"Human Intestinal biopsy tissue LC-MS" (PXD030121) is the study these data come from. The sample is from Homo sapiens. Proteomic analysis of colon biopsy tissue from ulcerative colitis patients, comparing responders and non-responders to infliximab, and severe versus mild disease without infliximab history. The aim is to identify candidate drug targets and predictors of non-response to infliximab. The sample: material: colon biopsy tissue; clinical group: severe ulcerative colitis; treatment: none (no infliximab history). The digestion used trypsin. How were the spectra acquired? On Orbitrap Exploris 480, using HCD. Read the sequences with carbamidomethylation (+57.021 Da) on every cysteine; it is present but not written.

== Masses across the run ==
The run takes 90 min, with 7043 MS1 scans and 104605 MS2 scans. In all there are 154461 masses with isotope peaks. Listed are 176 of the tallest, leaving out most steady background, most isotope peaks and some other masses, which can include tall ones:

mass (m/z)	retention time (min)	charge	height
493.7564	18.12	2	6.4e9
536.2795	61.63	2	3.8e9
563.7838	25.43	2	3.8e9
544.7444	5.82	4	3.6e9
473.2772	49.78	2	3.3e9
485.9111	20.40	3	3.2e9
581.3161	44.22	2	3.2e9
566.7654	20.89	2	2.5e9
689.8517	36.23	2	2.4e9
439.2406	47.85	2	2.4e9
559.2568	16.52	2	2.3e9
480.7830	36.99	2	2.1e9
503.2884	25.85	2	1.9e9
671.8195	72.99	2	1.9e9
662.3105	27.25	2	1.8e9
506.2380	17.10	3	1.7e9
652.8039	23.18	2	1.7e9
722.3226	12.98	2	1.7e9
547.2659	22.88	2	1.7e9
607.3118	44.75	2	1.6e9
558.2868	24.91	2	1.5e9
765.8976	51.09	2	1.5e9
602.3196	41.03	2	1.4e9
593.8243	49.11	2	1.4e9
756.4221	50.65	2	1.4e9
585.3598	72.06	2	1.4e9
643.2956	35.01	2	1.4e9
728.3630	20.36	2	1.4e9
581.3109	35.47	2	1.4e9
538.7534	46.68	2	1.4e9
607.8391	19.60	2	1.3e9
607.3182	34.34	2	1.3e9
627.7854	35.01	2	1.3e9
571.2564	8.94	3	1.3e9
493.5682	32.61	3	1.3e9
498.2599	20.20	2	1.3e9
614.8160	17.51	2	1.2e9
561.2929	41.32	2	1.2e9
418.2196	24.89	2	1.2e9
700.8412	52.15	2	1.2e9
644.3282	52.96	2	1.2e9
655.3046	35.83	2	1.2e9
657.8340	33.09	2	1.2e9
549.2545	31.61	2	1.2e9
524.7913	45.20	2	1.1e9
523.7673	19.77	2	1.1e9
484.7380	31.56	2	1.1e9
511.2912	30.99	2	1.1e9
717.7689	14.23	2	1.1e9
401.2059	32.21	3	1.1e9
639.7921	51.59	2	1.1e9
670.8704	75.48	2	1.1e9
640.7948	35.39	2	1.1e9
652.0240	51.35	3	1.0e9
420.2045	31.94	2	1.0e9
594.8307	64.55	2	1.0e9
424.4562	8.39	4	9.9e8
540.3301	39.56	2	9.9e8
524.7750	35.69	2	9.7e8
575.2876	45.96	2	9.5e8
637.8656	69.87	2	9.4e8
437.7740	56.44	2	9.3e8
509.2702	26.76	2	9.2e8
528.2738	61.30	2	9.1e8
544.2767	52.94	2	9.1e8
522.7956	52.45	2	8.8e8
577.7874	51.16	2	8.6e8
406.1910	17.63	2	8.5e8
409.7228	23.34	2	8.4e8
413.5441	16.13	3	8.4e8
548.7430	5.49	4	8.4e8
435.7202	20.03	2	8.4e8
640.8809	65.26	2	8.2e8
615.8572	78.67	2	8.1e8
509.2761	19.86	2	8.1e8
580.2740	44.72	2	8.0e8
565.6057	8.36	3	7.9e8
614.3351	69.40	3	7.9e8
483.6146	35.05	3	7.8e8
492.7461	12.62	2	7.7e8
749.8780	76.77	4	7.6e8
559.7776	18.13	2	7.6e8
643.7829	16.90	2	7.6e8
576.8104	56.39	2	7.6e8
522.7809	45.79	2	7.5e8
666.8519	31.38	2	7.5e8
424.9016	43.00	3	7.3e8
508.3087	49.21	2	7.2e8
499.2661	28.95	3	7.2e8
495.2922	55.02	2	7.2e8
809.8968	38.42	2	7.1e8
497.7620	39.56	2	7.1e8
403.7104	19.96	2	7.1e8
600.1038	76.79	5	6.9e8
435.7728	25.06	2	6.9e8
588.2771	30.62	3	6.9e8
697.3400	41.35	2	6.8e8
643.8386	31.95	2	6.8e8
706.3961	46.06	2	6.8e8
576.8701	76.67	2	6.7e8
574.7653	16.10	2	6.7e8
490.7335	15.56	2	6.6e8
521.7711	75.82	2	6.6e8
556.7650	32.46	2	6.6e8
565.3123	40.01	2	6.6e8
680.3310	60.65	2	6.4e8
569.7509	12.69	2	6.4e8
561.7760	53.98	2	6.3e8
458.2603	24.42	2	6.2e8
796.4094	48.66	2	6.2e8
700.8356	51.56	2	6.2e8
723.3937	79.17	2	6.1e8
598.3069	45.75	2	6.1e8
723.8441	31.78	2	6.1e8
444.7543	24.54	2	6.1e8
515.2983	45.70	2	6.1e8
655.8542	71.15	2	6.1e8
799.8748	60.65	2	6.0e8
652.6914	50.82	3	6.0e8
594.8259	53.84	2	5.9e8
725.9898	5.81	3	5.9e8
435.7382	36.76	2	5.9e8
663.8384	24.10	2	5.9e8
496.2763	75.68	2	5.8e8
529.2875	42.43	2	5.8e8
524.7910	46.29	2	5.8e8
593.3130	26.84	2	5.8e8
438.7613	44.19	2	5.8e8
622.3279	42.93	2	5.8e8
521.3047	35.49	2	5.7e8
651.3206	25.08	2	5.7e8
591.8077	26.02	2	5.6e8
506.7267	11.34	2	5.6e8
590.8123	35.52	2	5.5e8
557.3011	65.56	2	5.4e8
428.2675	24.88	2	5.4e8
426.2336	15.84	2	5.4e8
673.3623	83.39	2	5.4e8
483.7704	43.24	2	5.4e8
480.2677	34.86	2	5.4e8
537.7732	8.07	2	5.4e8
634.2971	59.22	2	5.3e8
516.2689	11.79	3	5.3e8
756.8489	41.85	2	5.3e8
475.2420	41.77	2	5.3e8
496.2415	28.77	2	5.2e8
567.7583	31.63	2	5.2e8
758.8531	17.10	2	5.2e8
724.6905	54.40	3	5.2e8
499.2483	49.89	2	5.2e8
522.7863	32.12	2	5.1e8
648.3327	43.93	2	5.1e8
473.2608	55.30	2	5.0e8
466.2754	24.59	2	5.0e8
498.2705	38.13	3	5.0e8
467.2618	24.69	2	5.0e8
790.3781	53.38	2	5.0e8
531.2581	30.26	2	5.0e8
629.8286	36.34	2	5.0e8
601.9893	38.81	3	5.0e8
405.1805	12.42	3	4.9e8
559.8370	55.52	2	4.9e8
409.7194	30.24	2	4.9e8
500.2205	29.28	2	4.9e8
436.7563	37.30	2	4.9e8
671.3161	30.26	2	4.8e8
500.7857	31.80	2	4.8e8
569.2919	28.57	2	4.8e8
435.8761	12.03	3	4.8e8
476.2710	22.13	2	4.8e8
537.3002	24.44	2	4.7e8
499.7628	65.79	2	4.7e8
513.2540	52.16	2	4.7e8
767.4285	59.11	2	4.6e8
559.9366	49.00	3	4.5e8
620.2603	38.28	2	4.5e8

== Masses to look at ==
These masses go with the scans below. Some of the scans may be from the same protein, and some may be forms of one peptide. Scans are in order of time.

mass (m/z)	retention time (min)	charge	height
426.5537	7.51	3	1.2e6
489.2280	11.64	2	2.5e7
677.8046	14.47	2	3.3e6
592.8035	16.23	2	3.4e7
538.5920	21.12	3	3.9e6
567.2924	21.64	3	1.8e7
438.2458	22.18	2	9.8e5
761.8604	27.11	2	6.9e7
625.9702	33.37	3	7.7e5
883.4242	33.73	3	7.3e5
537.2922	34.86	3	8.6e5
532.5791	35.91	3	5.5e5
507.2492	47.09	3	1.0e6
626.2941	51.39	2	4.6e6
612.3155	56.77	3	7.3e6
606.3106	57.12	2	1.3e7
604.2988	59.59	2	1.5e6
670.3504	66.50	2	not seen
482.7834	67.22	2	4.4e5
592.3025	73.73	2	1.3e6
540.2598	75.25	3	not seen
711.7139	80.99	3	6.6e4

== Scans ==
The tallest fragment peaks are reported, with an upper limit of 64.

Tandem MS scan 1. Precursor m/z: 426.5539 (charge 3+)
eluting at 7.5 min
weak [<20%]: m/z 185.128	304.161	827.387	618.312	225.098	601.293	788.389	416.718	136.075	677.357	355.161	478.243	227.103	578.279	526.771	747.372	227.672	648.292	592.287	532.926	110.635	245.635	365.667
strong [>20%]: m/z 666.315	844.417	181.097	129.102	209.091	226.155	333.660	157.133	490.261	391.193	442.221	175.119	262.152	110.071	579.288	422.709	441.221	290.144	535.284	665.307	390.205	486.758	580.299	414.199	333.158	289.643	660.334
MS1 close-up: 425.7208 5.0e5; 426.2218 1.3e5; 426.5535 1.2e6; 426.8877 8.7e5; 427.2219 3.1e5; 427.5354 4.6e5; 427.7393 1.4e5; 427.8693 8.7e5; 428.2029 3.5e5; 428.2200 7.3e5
What each peak is: y1 = 175.119 | a2 = 181.097 | b2 = 209.091 | internal PK = 226.155 | internal PE = 227.103 | y4 2+ = 245.635 | y2 = 262.152 | internal PEQ = 355.161 | y6-NH3 2+ = 365.667 | y3 = 391.193 | y7-NH3 2+ = 414.199 | y7 2+ = 422.709 | y8-NH3 2+ = 478.243 | y8 2+ = 486.758 | y4 = 490.261 | y9-NH3 2+ = 526.771 | y9 2+ = 535.284 | y5-NH3 = 601.293 | y5 = 618.312 | b6 = 660.334 | internal PPKPEQ = 677.357 | y6 = 747.372 | b7 = 788.389 | y7-NH3 = 827.387 | y7 = 844.417
Potential peptides:
1) [Glu->pyro-Glu]-EPPKPEQVESR, leaning
Protein: Perilipin-3 (PLIN3, O60664), if the peptide is right

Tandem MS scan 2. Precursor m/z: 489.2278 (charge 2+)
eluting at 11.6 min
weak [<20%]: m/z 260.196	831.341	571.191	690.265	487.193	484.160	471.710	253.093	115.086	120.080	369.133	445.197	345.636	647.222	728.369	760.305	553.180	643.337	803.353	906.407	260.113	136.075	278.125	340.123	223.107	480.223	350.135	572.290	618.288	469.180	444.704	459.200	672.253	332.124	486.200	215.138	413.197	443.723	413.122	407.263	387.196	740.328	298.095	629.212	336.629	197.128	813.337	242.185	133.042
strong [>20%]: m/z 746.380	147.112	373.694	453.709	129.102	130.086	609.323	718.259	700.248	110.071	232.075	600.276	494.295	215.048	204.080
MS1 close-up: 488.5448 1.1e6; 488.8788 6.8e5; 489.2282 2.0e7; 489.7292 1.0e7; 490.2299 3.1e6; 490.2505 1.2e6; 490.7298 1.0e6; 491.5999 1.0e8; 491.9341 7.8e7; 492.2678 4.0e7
What each peak is: imm(H) = 110.071 | imm(F) = 120.080 | y1-H2O = 129.102 | y1-NH3 = 130.086 | imm(C(cam)) = 133.042 | y1 = 147.112 | a2 = 204.080 | b2 = 232.075 | y2-H2O = 242.185 | internal HD = 253.093 | y2 = 260.196 | internal CH = 298.095 | internal DSF-H2O = 332.124 | internal HDS = 340.123 | internal DSF = 350.135 | b3 = 369.133 | y6 2+ = 373.694 | y3 = 407.263 | internal CHD = 413.122 | y7-H2O 2+ = 444.704 | y7-NH3 2+ = 445.197 | y7 2+ = 453.709 | precursor-H2O 2+ = 480.223 | b4 = 484.160 | internal HDSF = 487.193 | y4 = 494.295 | b5-H2O = 553.180 | b5 = 571.191 | y5 = 609.323 | a6 = 690.265 | b6-H2O = 700.248 | b6 = 718.259 | y6-H2O = 728.369 | y6 = 746.380 | a7 = 803.353 | b7-H2O = 813.337 | b7 = 831.341 | y7 = 906.407
Potential peptides:
1) ACHDSFLK, confident
Protein: Protein S100-A11 (S100A11, P31949)

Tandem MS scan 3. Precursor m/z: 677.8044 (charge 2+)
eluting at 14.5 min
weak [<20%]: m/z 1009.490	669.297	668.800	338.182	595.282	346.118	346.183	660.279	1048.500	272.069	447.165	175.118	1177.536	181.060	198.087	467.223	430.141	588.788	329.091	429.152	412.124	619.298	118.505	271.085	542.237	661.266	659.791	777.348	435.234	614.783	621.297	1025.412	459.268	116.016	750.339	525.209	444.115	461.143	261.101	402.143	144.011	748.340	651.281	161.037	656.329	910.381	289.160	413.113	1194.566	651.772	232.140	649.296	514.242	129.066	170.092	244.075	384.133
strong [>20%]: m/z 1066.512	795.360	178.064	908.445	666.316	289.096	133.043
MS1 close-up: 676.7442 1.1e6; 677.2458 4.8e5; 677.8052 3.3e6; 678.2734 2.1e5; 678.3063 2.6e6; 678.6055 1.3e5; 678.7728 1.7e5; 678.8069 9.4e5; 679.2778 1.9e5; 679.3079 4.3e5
What each peak is: a1 = 133.043 | y1 = 175.118 | a2 = 261.101 | b2-H2O = 271.085 | b2-NH3 = 272.069 | b2 = 289.096 | b3-NH3 = 329.091 | y2 = 338.182 | b3 = 346.118 | b4-H2O = 429.152 | b4-NH3 = 430.141 | b4 = 447.165 | y3 = 467.223 | b5-H2O = 542.237 | y10-H2O 2+ = 588.788 | y4 = 595.282 | y5-NH3 = 649.296 | y5 = 666.316 | precursor-H2O 2+ = 668.800 | precursor-NH3 2+ = 669.297 | y6-H2O = 777.348 | y6 = 795.360 | y7 = 908.445 | y8 = 1009.490 | y9-H2O = 1048.500 | y9 = 1066.512 | y10-NH3 = 1177.536 | y10 = 1194.566
Potential peptides:
1) CQGTLEAQEYR, confident
Protein: Leukocyte immunoglobulin-like receptor subfamily A member 5 (LILRA5, A6NI73)

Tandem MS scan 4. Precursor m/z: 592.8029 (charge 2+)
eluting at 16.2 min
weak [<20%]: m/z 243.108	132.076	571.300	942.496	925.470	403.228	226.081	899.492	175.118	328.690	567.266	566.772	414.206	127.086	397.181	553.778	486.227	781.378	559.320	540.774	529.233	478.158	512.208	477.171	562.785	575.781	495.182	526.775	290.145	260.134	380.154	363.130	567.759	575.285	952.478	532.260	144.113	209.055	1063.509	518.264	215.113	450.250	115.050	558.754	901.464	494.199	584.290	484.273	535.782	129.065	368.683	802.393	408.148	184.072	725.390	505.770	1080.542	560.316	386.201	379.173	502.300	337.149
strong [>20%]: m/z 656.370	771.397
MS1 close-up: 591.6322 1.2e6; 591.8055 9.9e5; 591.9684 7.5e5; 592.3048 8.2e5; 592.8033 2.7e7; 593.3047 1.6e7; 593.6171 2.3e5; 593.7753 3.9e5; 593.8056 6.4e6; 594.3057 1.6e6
What each peak is: y1 = 175.118 | a2 = 215.113 | b2-NH3 = 226.081 | b2 = 243.108 | y2 = 290.145 | y6 2+ = 328.690 | y7 2+ = 386.201 | b3-NH3 = 397.181 | y3 = 403.228 | b3 = 414.206 | y4 = 502.300 | b4-NH3 = 512.208 | y9-H2O 2+ = 526.775 | b4 = 529.233 | y9 2+ = 535.782 | y5 = 559.320 | precursor-NH3 2+ = 584.290 | y6 = 656.370 | y7 = 771.397 | y8-NH3 = 925.470 | y8 = 942.496
Potential peptides:
1) NQK[Carbamyl]DPGVLDR, fairly confident
Protein: Protein S100-A11 (S100A11, P31949)

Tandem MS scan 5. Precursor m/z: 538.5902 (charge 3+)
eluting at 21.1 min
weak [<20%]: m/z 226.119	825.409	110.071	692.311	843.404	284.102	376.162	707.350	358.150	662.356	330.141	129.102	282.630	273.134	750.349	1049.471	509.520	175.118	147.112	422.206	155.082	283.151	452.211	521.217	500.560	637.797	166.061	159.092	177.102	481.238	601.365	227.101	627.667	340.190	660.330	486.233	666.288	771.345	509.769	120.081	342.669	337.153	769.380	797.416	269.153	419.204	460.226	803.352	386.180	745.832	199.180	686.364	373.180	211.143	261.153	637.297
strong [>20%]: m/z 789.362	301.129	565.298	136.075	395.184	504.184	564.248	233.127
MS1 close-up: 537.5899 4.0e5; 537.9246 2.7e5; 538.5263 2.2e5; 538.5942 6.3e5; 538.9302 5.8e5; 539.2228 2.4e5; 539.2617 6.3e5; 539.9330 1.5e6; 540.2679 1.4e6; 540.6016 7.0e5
What each peak is: imm(H) = 110.071 | imm(Y) = 136.075 | internal PG = 155.082 | b2 = 211.143 | internal PQ = 226.119 | internal PE = 227.101 | y5 2+ = 282.630 | y3 = 330.141 | b3 = 340.190 | y8-H2O 2+ = 386.180 | y8 2+ = 395.184 | internal PEPQ = 452.211 | internal PGAPH = 460.226 | internal PQPY = 486.233 | y5 = 564.248 | b5 = 565.298 | y12 2+ = 637.797 | b6 = 662.356 | y7 = 692.311 | y8-H2O = 771.345 | y8 = 789.362 | a7 = 797.416 | b7 = 825.409 | y10 = 1049.471
Potential peptides:
1) LPEPQPYPGAPHHSS, fairly confident
Protein: Collagen alpha-1(XVIII) chain (COL18A1, P39060)

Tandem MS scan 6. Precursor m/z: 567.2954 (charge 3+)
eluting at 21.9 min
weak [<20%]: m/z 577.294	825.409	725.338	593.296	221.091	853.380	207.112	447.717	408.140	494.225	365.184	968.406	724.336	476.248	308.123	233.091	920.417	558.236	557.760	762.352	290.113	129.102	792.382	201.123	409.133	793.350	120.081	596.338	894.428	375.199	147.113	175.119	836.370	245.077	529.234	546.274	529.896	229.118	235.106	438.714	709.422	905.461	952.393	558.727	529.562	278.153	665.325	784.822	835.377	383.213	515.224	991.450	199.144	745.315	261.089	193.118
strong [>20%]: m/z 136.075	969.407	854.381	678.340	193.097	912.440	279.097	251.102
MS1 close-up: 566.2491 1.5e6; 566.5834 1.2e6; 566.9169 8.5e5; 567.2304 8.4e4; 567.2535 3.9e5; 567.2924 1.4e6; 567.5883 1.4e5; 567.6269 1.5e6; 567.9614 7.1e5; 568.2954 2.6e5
What each peak is: imm(Y) = 136.075 | y1 = 175.119 | y3 = 383.213 | y4 = 546.274 | b5 = 596.338 | y12 2+ = 665.325 | b6 = 709.422 | y6-NH3 = 745.315 | y6 = 762.352 | y8 = 920.417 | y9 = 991.450
Potential peptides:
1) KLEPQIASASEYAHR, leaning
Protein: Perilipin-3 (PLIN3, O60664), if the peptide is right

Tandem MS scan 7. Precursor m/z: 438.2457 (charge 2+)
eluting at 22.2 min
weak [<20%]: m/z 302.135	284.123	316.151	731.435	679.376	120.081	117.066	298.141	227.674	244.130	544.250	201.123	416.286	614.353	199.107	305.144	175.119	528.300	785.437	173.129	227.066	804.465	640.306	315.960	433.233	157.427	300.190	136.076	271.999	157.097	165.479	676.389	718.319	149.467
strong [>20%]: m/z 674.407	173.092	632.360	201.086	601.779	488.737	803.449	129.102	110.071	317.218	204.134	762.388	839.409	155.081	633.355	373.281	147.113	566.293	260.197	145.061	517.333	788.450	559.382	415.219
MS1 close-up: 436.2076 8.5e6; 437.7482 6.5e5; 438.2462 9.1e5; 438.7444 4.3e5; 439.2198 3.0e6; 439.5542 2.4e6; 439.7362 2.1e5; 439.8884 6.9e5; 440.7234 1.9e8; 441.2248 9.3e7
What each peak is: a2 = 117.066 | y1-H2O = 129.102 | b2 = 145.061 | y1 = 147.113 | y2 = 204.134 | b3 = 244.130 | internal VDT-H2O = 298.141 | y3-NH3 = 300.190 | internal VDT = 316.151 | y3 = 317.218 | internal VDTV = 415.219 | y4 = 416.286 | y5 = 517.333 | y6-H2O = 614.353 | y6 = 632.360 | y7 = 731.435 | y8 = 788.450
Potential peptides:
1) SGVDTVLGK, confident
Protein: Perilipin-3 (PLIN3, O60664)

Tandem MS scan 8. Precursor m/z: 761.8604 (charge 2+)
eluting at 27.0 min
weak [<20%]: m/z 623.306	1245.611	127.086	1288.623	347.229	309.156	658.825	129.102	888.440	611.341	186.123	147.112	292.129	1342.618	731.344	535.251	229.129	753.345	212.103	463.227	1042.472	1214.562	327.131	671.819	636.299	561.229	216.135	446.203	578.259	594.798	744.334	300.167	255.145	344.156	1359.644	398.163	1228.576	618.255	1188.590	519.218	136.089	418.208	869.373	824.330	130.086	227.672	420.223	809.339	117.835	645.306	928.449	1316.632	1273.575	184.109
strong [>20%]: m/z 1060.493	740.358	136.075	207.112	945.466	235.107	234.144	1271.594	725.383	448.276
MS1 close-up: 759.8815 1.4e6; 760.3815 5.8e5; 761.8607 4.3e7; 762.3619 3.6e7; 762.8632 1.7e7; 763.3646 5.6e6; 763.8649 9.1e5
What each peak is: none
Potential peptides: none found

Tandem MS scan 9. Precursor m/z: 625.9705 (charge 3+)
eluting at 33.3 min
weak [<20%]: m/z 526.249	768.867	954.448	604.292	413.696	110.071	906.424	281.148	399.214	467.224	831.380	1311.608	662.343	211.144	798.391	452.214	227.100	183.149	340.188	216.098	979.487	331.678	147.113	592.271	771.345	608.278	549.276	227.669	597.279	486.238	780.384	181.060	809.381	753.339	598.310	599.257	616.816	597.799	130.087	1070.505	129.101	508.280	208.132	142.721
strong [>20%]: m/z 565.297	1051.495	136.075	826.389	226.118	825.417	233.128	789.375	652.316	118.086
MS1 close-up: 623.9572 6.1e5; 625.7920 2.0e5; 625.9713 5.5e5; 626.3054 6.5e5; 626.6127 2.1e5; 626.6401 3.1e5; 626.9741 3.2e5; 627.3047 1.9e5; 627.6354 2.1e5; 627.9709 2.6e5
Compared with scan 5, the neutral mass is about 262.14 Da heavier. Recurring here: scan 5's b2, b3, b5, b6 and b7. Shifted by that mass, divided by the ion's charge: that scan's y3 to 592.271 (y5 here), y5 to 826.389 (y7 here), y5 2+ to 413.696 (y7 2+ here), y7 to 954.448 (y9 here), y8 to 1051.495 (y10 here).
What each peak is: imm(H) = 110.071 | y1 = 118.086 | imm(Y) = 136.075 | a2 = 183.149 | b2 = 211.144 | internal PQ = 226.118 | internal PE = 227.100 | y2 = 281.148 | b3 = 340.188 | y7 2+ = 413.696 | internal PEPQ = 452.214 | internal PQPY = 486.238 | y10 2+ = 526.249 | b5 = 565.297 | y5 = 592.271 | b6 = 662.343 | y14 2+ = 768.867 | b15-H2O 2+ = 789.375 | b15 2+ = 798.391 | b7 = 825.417 | y7 = 826.389 | y9 = 954.448 | b9 = 979.487 | y10 = 1051.495 | y12 = 1311.608
Potential peptides:
1) LPEPQPYPGAPHHSSYV, confident
Protein: Collagen alpha-1(XVIII) chain (COL18A1, P39060)

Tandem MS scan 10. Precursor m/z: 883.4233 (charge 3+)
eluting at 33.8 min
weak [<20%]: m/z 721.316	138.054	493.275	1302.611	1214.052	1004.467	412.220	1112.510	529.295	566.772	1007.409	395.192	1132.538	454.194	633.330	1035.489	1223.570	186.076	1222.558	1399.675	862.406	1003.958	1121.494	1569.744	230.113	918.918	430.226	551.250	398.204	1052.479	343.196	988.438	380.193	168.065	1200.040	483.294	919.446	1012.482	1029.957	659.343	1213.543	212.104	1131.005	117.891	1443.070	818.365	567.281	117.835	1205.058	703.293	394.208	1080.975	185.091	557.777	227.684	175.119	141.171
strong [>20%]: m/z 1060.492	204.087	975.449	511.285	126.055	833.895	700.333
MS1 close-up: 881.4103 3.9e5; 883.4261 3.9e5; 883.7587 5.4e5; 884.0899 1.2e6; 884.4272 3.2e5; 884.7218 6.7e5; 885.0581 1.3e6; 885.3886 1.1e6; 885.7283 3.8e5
What each peak is: y1 = 175.119 | b2-H2O = 212.104 | b2 = 230.113 | b3 = 343.196 | b4-H2O = 412.220 | b4 = 430.226 | internal P[Oxidation]GP[Oxidation]P[Oxidation]G = 454.194 | b5-H2O = 511.285 | b5 = 529.295 | y12-H2O 2+ = 557.777 | y12 2+ = 566.772 | y7 = 633.330 | y15 2+ = 700.333 | y18 2+ = 833.895 | y19 2+ = 862.406 | y20 2+ = 918.918 | y21 2+ = 975.449 | y22 2+ = 1003.958 | y22 2+ M+1 = 1004.467 | y11 = 1035.489 | y23 2+ = 1060.492 | y12 = 1132.538 | y14 = 1302.611 | y15 = 1399.675 | y17 = 1569.744
Potential peptides:
1) QTISVP[Oxidation]GP[Oxidation]P[Oxidation]GPP[Oxidation]GPP[Oxidation]GPP[Oxidation]GTMGASSGVR, tentative
2) QTISVP[Oxidation]GP[Oxidation]P[Oxidation]GPP[Oxidation]GPP[Oxidation]GPPGTM[Oxidation]GASSGVR, doubtful
The fragments leave the site open.
Protein: Collagen alpha-1(XVIII) chain (COL18A1, P39060), if the peptide is right

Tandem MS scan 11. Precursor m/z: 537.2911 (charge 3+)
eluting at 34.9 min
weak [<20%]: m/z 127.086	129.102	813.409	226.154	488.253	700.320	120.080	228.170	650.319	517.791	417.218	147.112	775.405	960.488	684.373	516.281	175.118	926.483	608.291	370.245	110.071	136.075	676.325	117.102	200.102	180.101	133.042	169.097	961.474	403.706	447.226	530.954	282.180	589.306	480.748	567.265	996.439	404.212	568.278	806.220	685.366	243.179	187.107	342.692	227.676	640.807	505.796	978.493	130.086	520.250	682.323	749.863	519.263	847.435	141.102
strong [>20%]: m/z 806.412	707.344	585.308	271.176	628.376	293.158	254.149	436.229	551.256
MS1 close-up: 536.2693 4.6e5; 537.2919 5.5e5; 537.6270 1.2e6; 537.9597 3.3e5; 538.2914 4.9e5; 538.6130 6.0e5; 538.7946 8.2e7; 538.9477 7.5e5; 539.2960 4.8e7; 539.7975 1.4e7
What each peak is: y1 = 175.118 | y6 2+ = 293.158 | y7 2+ = 342.692 | y4 = 417.218 | y5 = 488.253 | b6-NH3 = 568.278 | b6 = 585.308 | b7-H2O = 682.323 | y7 = 684.373 | b7 = 700.320 | b8 = 813.409 | b9 = 926.483
Potential peptides:
1) LAQQGSDLIVPAGGQR, confident
Protein: Arfaptin-1 (ARFIP1, P53367)

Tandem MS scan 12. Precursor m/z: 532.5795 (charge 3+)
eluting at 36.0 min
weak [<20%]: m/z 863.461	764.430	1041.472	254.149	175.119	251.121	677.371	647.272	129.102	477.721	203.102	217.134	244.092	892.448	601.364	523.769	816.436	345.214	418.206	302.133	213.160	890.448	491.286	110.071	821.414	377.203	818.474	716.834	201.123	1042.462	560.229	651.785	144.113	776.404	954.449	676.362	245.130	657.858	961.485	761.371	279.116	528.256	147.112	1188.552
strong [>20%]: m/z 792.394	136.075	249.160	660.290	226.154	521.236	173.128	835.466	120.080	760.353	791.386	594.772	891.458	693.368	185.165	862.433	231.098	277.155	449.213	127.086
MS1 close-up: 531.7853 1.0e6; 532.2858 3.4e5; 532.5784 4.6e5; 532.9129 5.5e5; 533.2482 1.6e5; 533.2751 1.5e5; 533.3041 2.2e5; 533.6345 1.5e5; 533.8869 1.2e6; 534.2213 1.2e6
What each peak is: imm(H) = 110.071 | imm(F) = 120.080 | imm(Y) = 136.075 | y1 = 175.119 | internal NE = 244.092 | internal IM = 245.130 | a2 = 249.160 | internal MF-CO = 251.121 | b2 = 277.155 | internal MF = 279.116 | y3 = 418.206 | y7 2+ = 449.213 | y8 2+ = 477.721 | y9 2+ = 521.236 | y10 2+ = 594.772 | y5 = 647.272 | y11-NH3 2+ = 651.785 | y11 2+ = 660.290 | y12 2+ = 716.834 | y6 = 760.353 | y8 = 954.449 | y9 = 1041.472 | y10 = 1188.552
Potential peptides:
1) YIMFSGHLNDNER, confident
Protein: Importin-9 (IPO9, Q96P70)

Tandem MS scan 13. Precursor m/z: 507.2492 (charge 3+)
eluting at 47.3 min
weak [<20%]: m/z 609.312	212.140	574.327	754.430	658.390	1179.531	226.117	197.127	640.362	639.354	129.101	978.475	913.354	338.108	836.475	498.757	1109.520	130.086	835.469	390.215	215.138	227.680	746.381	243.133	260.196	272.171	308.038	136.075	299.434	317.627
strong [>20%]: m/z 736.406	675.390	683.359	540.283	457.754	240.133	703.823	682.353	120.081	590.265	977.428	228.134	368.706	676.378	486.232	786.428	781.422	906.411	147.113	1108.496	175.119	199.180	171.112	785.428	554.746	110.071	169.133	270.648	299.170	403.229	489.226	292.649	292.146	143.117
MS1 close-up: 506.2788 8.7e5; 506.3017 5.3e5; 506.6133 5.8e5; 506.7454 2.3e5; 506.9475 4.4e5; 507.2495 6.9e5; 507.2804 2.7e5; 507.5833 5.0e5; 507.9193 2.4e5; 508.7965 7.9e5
Compared with scan 2, this peptide measures about 542.28 Da heavier. Recurring here: that scan's y1, y2, y5, y6 and y7.
What each peak is: imm(H) = 110.071 | imm(F) = 120.081 | y1-H2O = 129.101 | y1-NH3 = 130.086 | a2 = 143.117 | y1 = 147.113 | b2 = 171.112 | b3 = 228.134 | y2 = 260.196 | internal GGLA = 299.170 | y8 2+ = 489.226 | y9 2+ = 554.746 | y10 2+ = 590.265 | y5 = 609.312 | y13 2+ = 703.823 | y6 = 746.381 | y7 = 906.411 | y9 = 1108.496 | y10 = 1179.531
Potential peptides:
1) IGGLAMACHDSFLK, confident
Protein: Protein S100-A11 (S100A11, P31949)

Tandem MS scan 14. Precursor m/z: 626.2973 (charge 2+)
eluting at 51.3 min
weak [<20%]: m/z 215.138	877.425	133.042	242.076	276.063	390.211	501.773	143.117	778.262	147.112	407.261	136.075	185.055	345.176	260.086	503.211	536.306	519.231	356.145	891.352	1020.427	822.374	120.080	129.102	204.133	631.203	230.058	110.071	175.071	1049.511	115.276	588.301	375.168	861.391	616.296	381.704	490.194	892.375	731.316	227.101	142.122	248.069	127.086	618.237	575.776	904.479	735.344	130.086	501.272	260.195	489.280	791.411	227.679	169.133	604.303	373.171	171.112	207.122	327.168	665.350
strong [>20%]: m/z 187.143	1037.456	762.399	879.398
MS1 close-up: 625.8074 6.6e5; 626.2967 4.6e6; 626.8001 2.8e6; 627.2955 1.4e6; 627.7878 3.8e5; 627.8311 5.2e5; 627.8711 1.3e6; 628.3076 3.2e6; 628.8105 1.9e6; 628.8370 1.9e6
What each peak is: imm(F) = 120.080 | y1-H2O = 129.102 | y1-NH3 = 130.086 | imm(C(cam)) = 133.042 | y1 = 147.112 | a2 = 187.143 | b2 = 215.138 | internal PE = 227.101 | internal CD-CO = 248.069 | y2 = 260.195 | internal CD = 276.063 | internal PEE = 356.145 | b3 = 375.168 | y6 2+ = 381.704 | y3 = 407.261 | b4 = 490.194 | internal PEEF = 503.211 | y8 2+ = 519.231 | y4 = 536.306 | y9 2+ = 575.776 | internal PEEFL = 616.296 | y5 = 665.350 | y6 = 762.399 | y7 = 877.425 | y8-NH3 = 1020.427 | y8 = 1037.456
Potential peptides:
1) TICDPEEFLK, confident
Protein: Rho guanine nucleotide exchange factor 6 (ARHGEF6, Q15052)

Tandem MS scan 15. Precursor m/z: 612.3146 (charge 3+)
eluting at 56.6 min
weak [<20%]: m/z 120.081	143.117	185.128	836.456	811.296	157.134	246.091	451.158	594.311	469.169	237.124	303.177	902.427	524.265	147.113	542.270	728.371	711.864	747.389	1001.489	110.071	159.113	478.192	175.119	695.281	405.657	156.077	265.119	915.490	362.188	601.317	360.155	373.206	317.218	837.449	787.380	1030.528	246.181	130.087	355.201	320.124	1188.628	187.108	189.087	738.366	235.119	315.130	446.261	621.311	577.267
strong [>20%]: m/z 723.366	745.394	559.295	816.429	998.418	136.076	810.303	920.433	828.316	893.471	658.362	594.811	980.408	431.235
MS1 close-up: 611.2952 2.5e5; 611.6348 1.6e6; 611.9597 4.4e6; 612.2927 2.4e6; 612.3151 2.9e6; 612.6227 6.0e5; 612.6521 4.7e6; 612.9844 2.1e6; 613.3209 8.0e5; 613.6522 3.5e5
What each peak is: imm(F) = 120.081 | a2 = 157.134 | internal SV-CO = 159.113 | y1 = 175.119 | b2 = 185.128 | internal SV = 187.108 | internal TS = 189.087 | y2 = 303.177 | internal DGF = 320.124 | b4 = 373.206 | y3 = 431.235 | y4-NH3 = 542.270 | y4 = 559.295 | b6 = 601.317 | y5 = 658.362 | y6-NH3 = 728.371 | y6 = 745.394 | y7 = 816.429 | b9-H2O = 902.427 | y8 = 915.490 | b9 = 920.433 | b10-H2O = 1001.489 | y9 = 1030.528
Potential peptides:
1) IATSLDGFDVASVQQQR, confident
Protein: Perilipin-3 (PLIN3, O60664)
Probable second peptide in the scan: EDSHPFDLGLYNEAVK (3+), giving y1 = 147.113 | y2 = 246.181 | y3 = 317.218 | y4 = 446.261 | b4 = 469.169 | y6 = 723.366 | b7 = 828.316 | y8 = 893.471 | b9 = 998.418

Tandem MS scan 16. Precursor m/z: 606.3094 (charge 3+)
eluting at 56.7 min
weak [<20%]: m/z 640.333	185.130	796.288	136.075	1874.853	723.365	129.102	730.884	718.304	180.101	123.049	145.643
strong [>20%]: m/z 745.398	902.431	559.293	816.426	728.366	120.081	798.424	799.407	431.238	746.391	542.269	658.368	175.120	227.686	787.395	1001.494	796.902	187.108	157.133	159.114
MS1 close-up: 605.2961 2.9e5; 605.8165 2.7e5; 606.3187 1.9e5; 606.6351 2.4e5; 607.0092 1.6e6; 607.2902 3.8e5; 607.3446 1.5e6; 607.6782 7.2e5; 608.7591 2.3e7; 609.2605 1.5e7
What each peak is: imm(F) = 120.081 | a2 = 157.133 | internal SV-CO = 159.114 | y1 = 175.120 | b2 = 185.130 | internal SV = 187.108 | y3 = 431.238 | y4-NH3 = 542.269 | y4 = 559.293 | b7 = 640.333 | y5 = 658.368 | y13-NH3 2+ = 723.365 | y6-NH3 = 728.366 | y6 = 745.398 | b8 = 787.395 | y7-H2O = 798.424 | y7-NH3 = 799.407 | y7 = 816.426 | b9 = 902.431 | b10 = 1001.494
Potential peptides:
1) IAT[Dehydrated]SLDGFDVASVQQQR, doubtful
2) IATSLD[Dehydrated]GFDVASVQQQR, doubtful
3) IATS[Dehydrated]LDGFDVASVQQQR, doubtful
4) IATSLDGFD[Dehydrated]VASVQQQR, doubtful
The fragments leave the site open.
Protein: Perilipin-3 (PLIN3, O60664)

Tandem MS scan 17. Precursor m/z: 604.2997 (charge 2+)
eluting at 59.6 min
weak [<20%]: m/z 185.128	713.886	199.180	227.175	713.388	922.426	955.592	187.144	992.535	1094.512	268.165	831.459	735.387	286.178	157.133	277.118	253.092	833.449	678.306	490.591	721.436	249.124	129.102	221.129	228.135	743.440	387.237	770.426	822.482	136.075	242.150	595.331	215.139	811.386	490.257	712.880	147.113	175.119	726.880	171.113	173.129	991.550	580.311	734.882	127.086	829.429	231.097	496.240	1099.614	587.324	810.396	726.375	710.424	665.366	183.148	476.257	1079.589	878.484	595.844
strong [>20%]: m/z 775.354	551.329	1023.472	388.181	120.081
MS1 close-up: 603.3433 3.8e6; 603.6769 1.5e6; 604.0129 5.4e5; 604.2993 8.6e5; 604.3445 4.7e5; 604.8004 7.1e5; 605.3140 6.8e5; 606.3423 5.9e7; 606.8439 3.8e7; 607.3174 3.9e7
What each peak is: imm(F) = 120.081 | a2 = 157.133 | y1 = 175.119 | b2 = 185.128 | internal TF-CO = 221.129 | internal TF = 249.124 | b3-H2O = 268.165 | b3 = 286.178 | y6 2+ = 388.181 | b6 = 587.324 | y5 = 678.306 | y6 = 775.354 | y7 = 922.426 | y8 = 1023.472 | y9 = 1094.512
Potential peptides:
1) IATFPGMWER, confident
Protein: Kynurenine--oxoglutarate transaminase 3 (KYAT3, Q6YP21)

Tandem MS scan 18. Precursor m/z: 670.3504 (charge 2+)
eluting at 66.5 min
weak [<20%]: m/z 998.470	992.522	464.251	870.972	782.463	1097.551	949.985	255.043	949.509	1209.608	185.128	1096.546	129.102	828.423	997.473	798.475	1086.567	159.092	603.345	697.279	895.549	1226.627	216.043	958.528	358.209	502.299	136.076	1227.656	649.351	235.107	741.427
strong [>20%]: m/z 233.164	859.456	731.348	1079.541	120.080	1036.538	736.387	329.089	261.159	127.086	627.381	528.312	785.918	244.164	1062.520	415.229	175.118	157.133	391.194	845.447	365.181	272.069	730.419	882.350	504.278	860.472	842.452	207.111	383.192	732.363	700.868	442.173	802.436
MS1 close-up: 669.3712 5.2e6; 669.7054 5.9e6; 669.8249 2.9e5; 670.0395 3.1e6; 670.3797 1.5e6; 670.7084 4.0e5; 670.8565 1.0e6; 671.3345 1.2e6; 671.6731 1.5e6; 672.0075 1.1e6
What each peak is: imm(F) = 120.080 | y1 = 175.118 | a2 = 233.164 | b2 = 261.159 | y4 = 502.299 | y6 = 730.419 | y7-NH3 = 828.423 | y7 = 845.447 | y8 = 992.522 | y9-NH3 = 1062.520 | y9 = 1079.541 | y10-NH3 = 1209.608 | y10 = 1226.627
Potential peptides:
1) IFSFDGK[Carbamyl]DVLR, fairly confident
Protein: Collagen alpha-1(XVIII) chain (COL18A1, P39060)

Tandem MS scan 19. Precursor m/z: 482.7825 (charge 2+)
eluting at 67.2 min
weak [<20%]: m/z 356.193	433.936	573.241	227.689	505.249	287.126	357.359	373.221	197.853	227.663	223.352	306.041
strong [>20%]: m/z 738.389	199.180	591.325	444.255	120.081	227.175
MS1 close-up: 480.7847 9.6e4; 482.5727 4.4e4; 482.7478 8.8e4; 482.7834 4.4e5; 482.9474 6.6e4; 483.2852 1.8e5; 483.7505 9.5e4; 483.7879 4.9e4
What each peak is: imm(F) = 120.081 | a2 = 199.180 | b2 = 227.175 | y3-NH3 = 356.193 | y3 = 373.221 | y4 = 444.255 | y5 = 591.325 | y6 = 738.389
Potential peptides:
1) LLFFAPTR, confident
Protein: Induced myeloid leukemia cell differentiation protein Mcl-1 (MCL1, Q07820)

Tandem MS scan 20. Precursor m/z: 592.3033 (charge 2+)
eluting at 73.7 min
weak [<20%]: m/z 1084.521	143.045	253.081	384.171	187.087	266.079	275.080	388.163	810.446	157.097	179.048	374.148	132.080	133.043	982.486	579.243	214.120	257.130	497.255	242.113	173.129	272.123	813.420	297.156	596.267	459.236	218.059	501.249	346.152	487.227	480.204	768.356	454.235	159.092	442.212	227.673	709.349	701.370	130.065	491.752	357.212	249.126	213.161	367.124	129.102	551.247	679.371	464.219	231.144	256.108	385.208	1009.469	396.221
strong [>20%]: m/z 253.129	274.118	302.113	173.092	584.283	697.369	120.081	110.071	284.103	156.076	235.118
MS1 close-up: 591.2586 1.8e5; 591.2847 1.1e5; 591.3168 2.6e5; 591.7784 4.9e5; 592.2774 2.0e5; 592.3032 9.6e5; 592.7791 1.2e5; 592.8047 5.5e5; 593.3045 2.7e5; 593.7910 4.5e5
What each peak is: imm(H) = 110.071 | a2 = 129.102 | imm(C(cam)) = 133.043 | y1 = 156.076 | b2 = 157.097 | b3 = 214.120 | y2-H2O = 235.118 | y2 = 253.129 | internal GGC = 275.080 | a4 = 346.152 | b4 = 374.148 | y3 = 384.171 | internal GGCL = 388.163 | a5 = 459.236 | b5 = 487.227 | y4 = 497.255 | y5 = 584.283 | y6-H2O = 679.371 | y6 = 697.369 | y7 = 810.446 | y10 = 1084.521
Potential peptides:
1) VGGCLLSLMPH, confident
Protein: Rho guanine nucleotide exchange factor 6 (ARHGEF6, Q15052)

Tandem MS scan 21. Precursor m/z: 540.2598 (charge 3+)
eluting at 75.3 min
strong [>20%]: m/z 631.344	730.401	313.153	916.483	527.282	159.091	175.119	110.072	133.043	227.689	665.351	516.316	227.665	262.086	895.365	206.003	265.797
What each peak is: imm(H) = 110.072 | a1 = 133.043 | imm(W) = 159.091 | y1 = 175.119 | a2 = 262.086 | y4 = 516.316 | y8 2+ = 527.282 | y5 = 631.344 | y10 2+ = 665.351 | y6 = 730.401 | y7 = 916.483
Potential peptides:
1) CELYHWVDLLDR, confident
Protein: E3 ubiquitin-protein ligase HUWE1 (HUWE1, Q7Z6Z7)

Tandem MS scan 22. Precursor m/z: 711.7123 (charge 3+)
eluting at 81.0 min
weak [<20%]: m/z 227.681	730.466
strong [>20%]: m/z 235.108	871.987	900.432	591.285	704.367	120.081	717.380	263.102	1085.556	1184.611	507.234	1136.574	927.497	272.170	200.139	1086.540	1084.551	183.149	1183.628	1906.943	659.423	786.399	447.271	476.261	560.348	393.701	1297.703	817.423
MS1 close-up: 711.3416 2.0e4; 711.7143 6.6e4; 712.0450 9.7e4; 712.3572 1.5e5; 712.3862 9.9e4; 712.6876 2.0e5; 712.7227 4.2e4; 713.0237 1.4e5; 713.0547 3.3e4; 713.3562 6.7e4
What each peak is: imm(F) = 120.081 | a2 = 235.108 | b2 = 263.102 | y8 2+ = 393.701 | internal PVLH = 447.271 | y5 = 507.234 | internal PVLHLV = 659.423 | y7 = 717.380 | y8 = 786.399 | y17 2+ = 871.987 | y9 = 900.432 | y18-NH3 2+ = 927.497 | y11 = 1084.551 | y12 = 1183.628
Potential peptides:
1) DFQPVLHLVALNS[Dehydrated]PLSGGMR, tentative
Protein: Collagen alpha-1(XVIII) chain (COL18A1, P39060), if the peptide is right

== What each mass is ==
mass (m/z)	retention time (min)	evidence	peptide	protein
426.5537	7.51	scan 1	[Glu->pyro-Glu]-EPPKPEQVESR (uncertain)	PLIN3, if the peptide is right
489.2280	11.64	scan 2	ACHDSFLK	S100A11
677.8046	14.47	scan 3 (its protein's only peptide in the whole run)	CQGTLEAQEYR	LILRA5 (rests on one peptide)
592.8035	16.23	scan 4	NQK[Carbamyl]DPGVLDR	S100A11
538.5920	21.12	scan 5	LPEPQPYPGAPHHSS	COL18A1
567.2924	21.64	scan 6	KLEPQIASASEYAHR (uncertain)	PLIN3, if the peptide is right
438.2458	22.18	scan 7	SGVDTVLGK	PLIN3
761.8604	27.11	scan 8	no label	-
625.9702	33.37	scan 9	LPEPQPYPGAPHHSSYV	COL18A1
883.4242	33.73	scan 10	QTISVP[Oxidation]GP[Oxidation]P[Oxidation]GPP[Oxidation]GPP[Oxidation]GPP[Oxidation]GTMGASSGVR (uncertain)	COL18A1, if the peptide is right
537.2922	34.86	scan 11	LAQQGSDLIVPAGGQR	ARFIP1
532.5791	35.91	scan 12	YIMFSGHLNDNER	IPO9
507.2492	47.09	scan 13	IGGLAMACHDSFLK	S100A11
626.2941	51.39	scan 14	TICDPEEFLK	ARHGEF6
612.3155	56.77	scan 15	IATSLDGFDVASVQQQR	PLIN3
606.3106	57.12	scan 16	IAT[Dehydrated]SLDGFDVASVQQQR (site uncertain)	PLIN3
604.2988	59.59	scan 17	IATFPGMWER	KYAT3
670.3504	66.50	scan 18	IFSFDGK[Carbamyl]DVLR	COL18A1
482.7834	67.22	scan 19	LLFFAPTR	MCL1
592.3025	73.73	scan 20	VGGCLLSLMPH	ARHGEF6
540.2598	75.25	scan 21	CELYHWVDLLDR	HUWE1
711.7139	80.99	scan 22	DFQPVLHLVALNS[Dehydrated]PLSGGMR (only a guess)	COL18A1, if the peptide is right

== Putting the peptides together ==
- Scans 2, 4 and 13: 3 peptides of Protein S100-A11 (S100A11, P31949). These scans cover residues 53-62 and 84-97 of its 105 residues.
- Scans 5, 9 and 18: 3 peptides of Collagen alpha-1(XVIII) chain (COL18A1, P39060). These scans cover residues 1543-1559 and 1671-1681 of its 1754 residues. Scans 10 and 22 may belong here too.
- Scans 7, 15 and 16: 2 peptides of Perilipin-3 (PLIN3, O60664). These scans cover residues 187-195 and 214-230 of its 434 residues. Scans 1 and 6 may belong here too.
- Scans 14 and 20: 2 peptides of Rho guanine nucleotide exchange factor 6 (ARHGEF6, Q15052). These scans cover residues 23-32 and 316-326 of its 776 residues.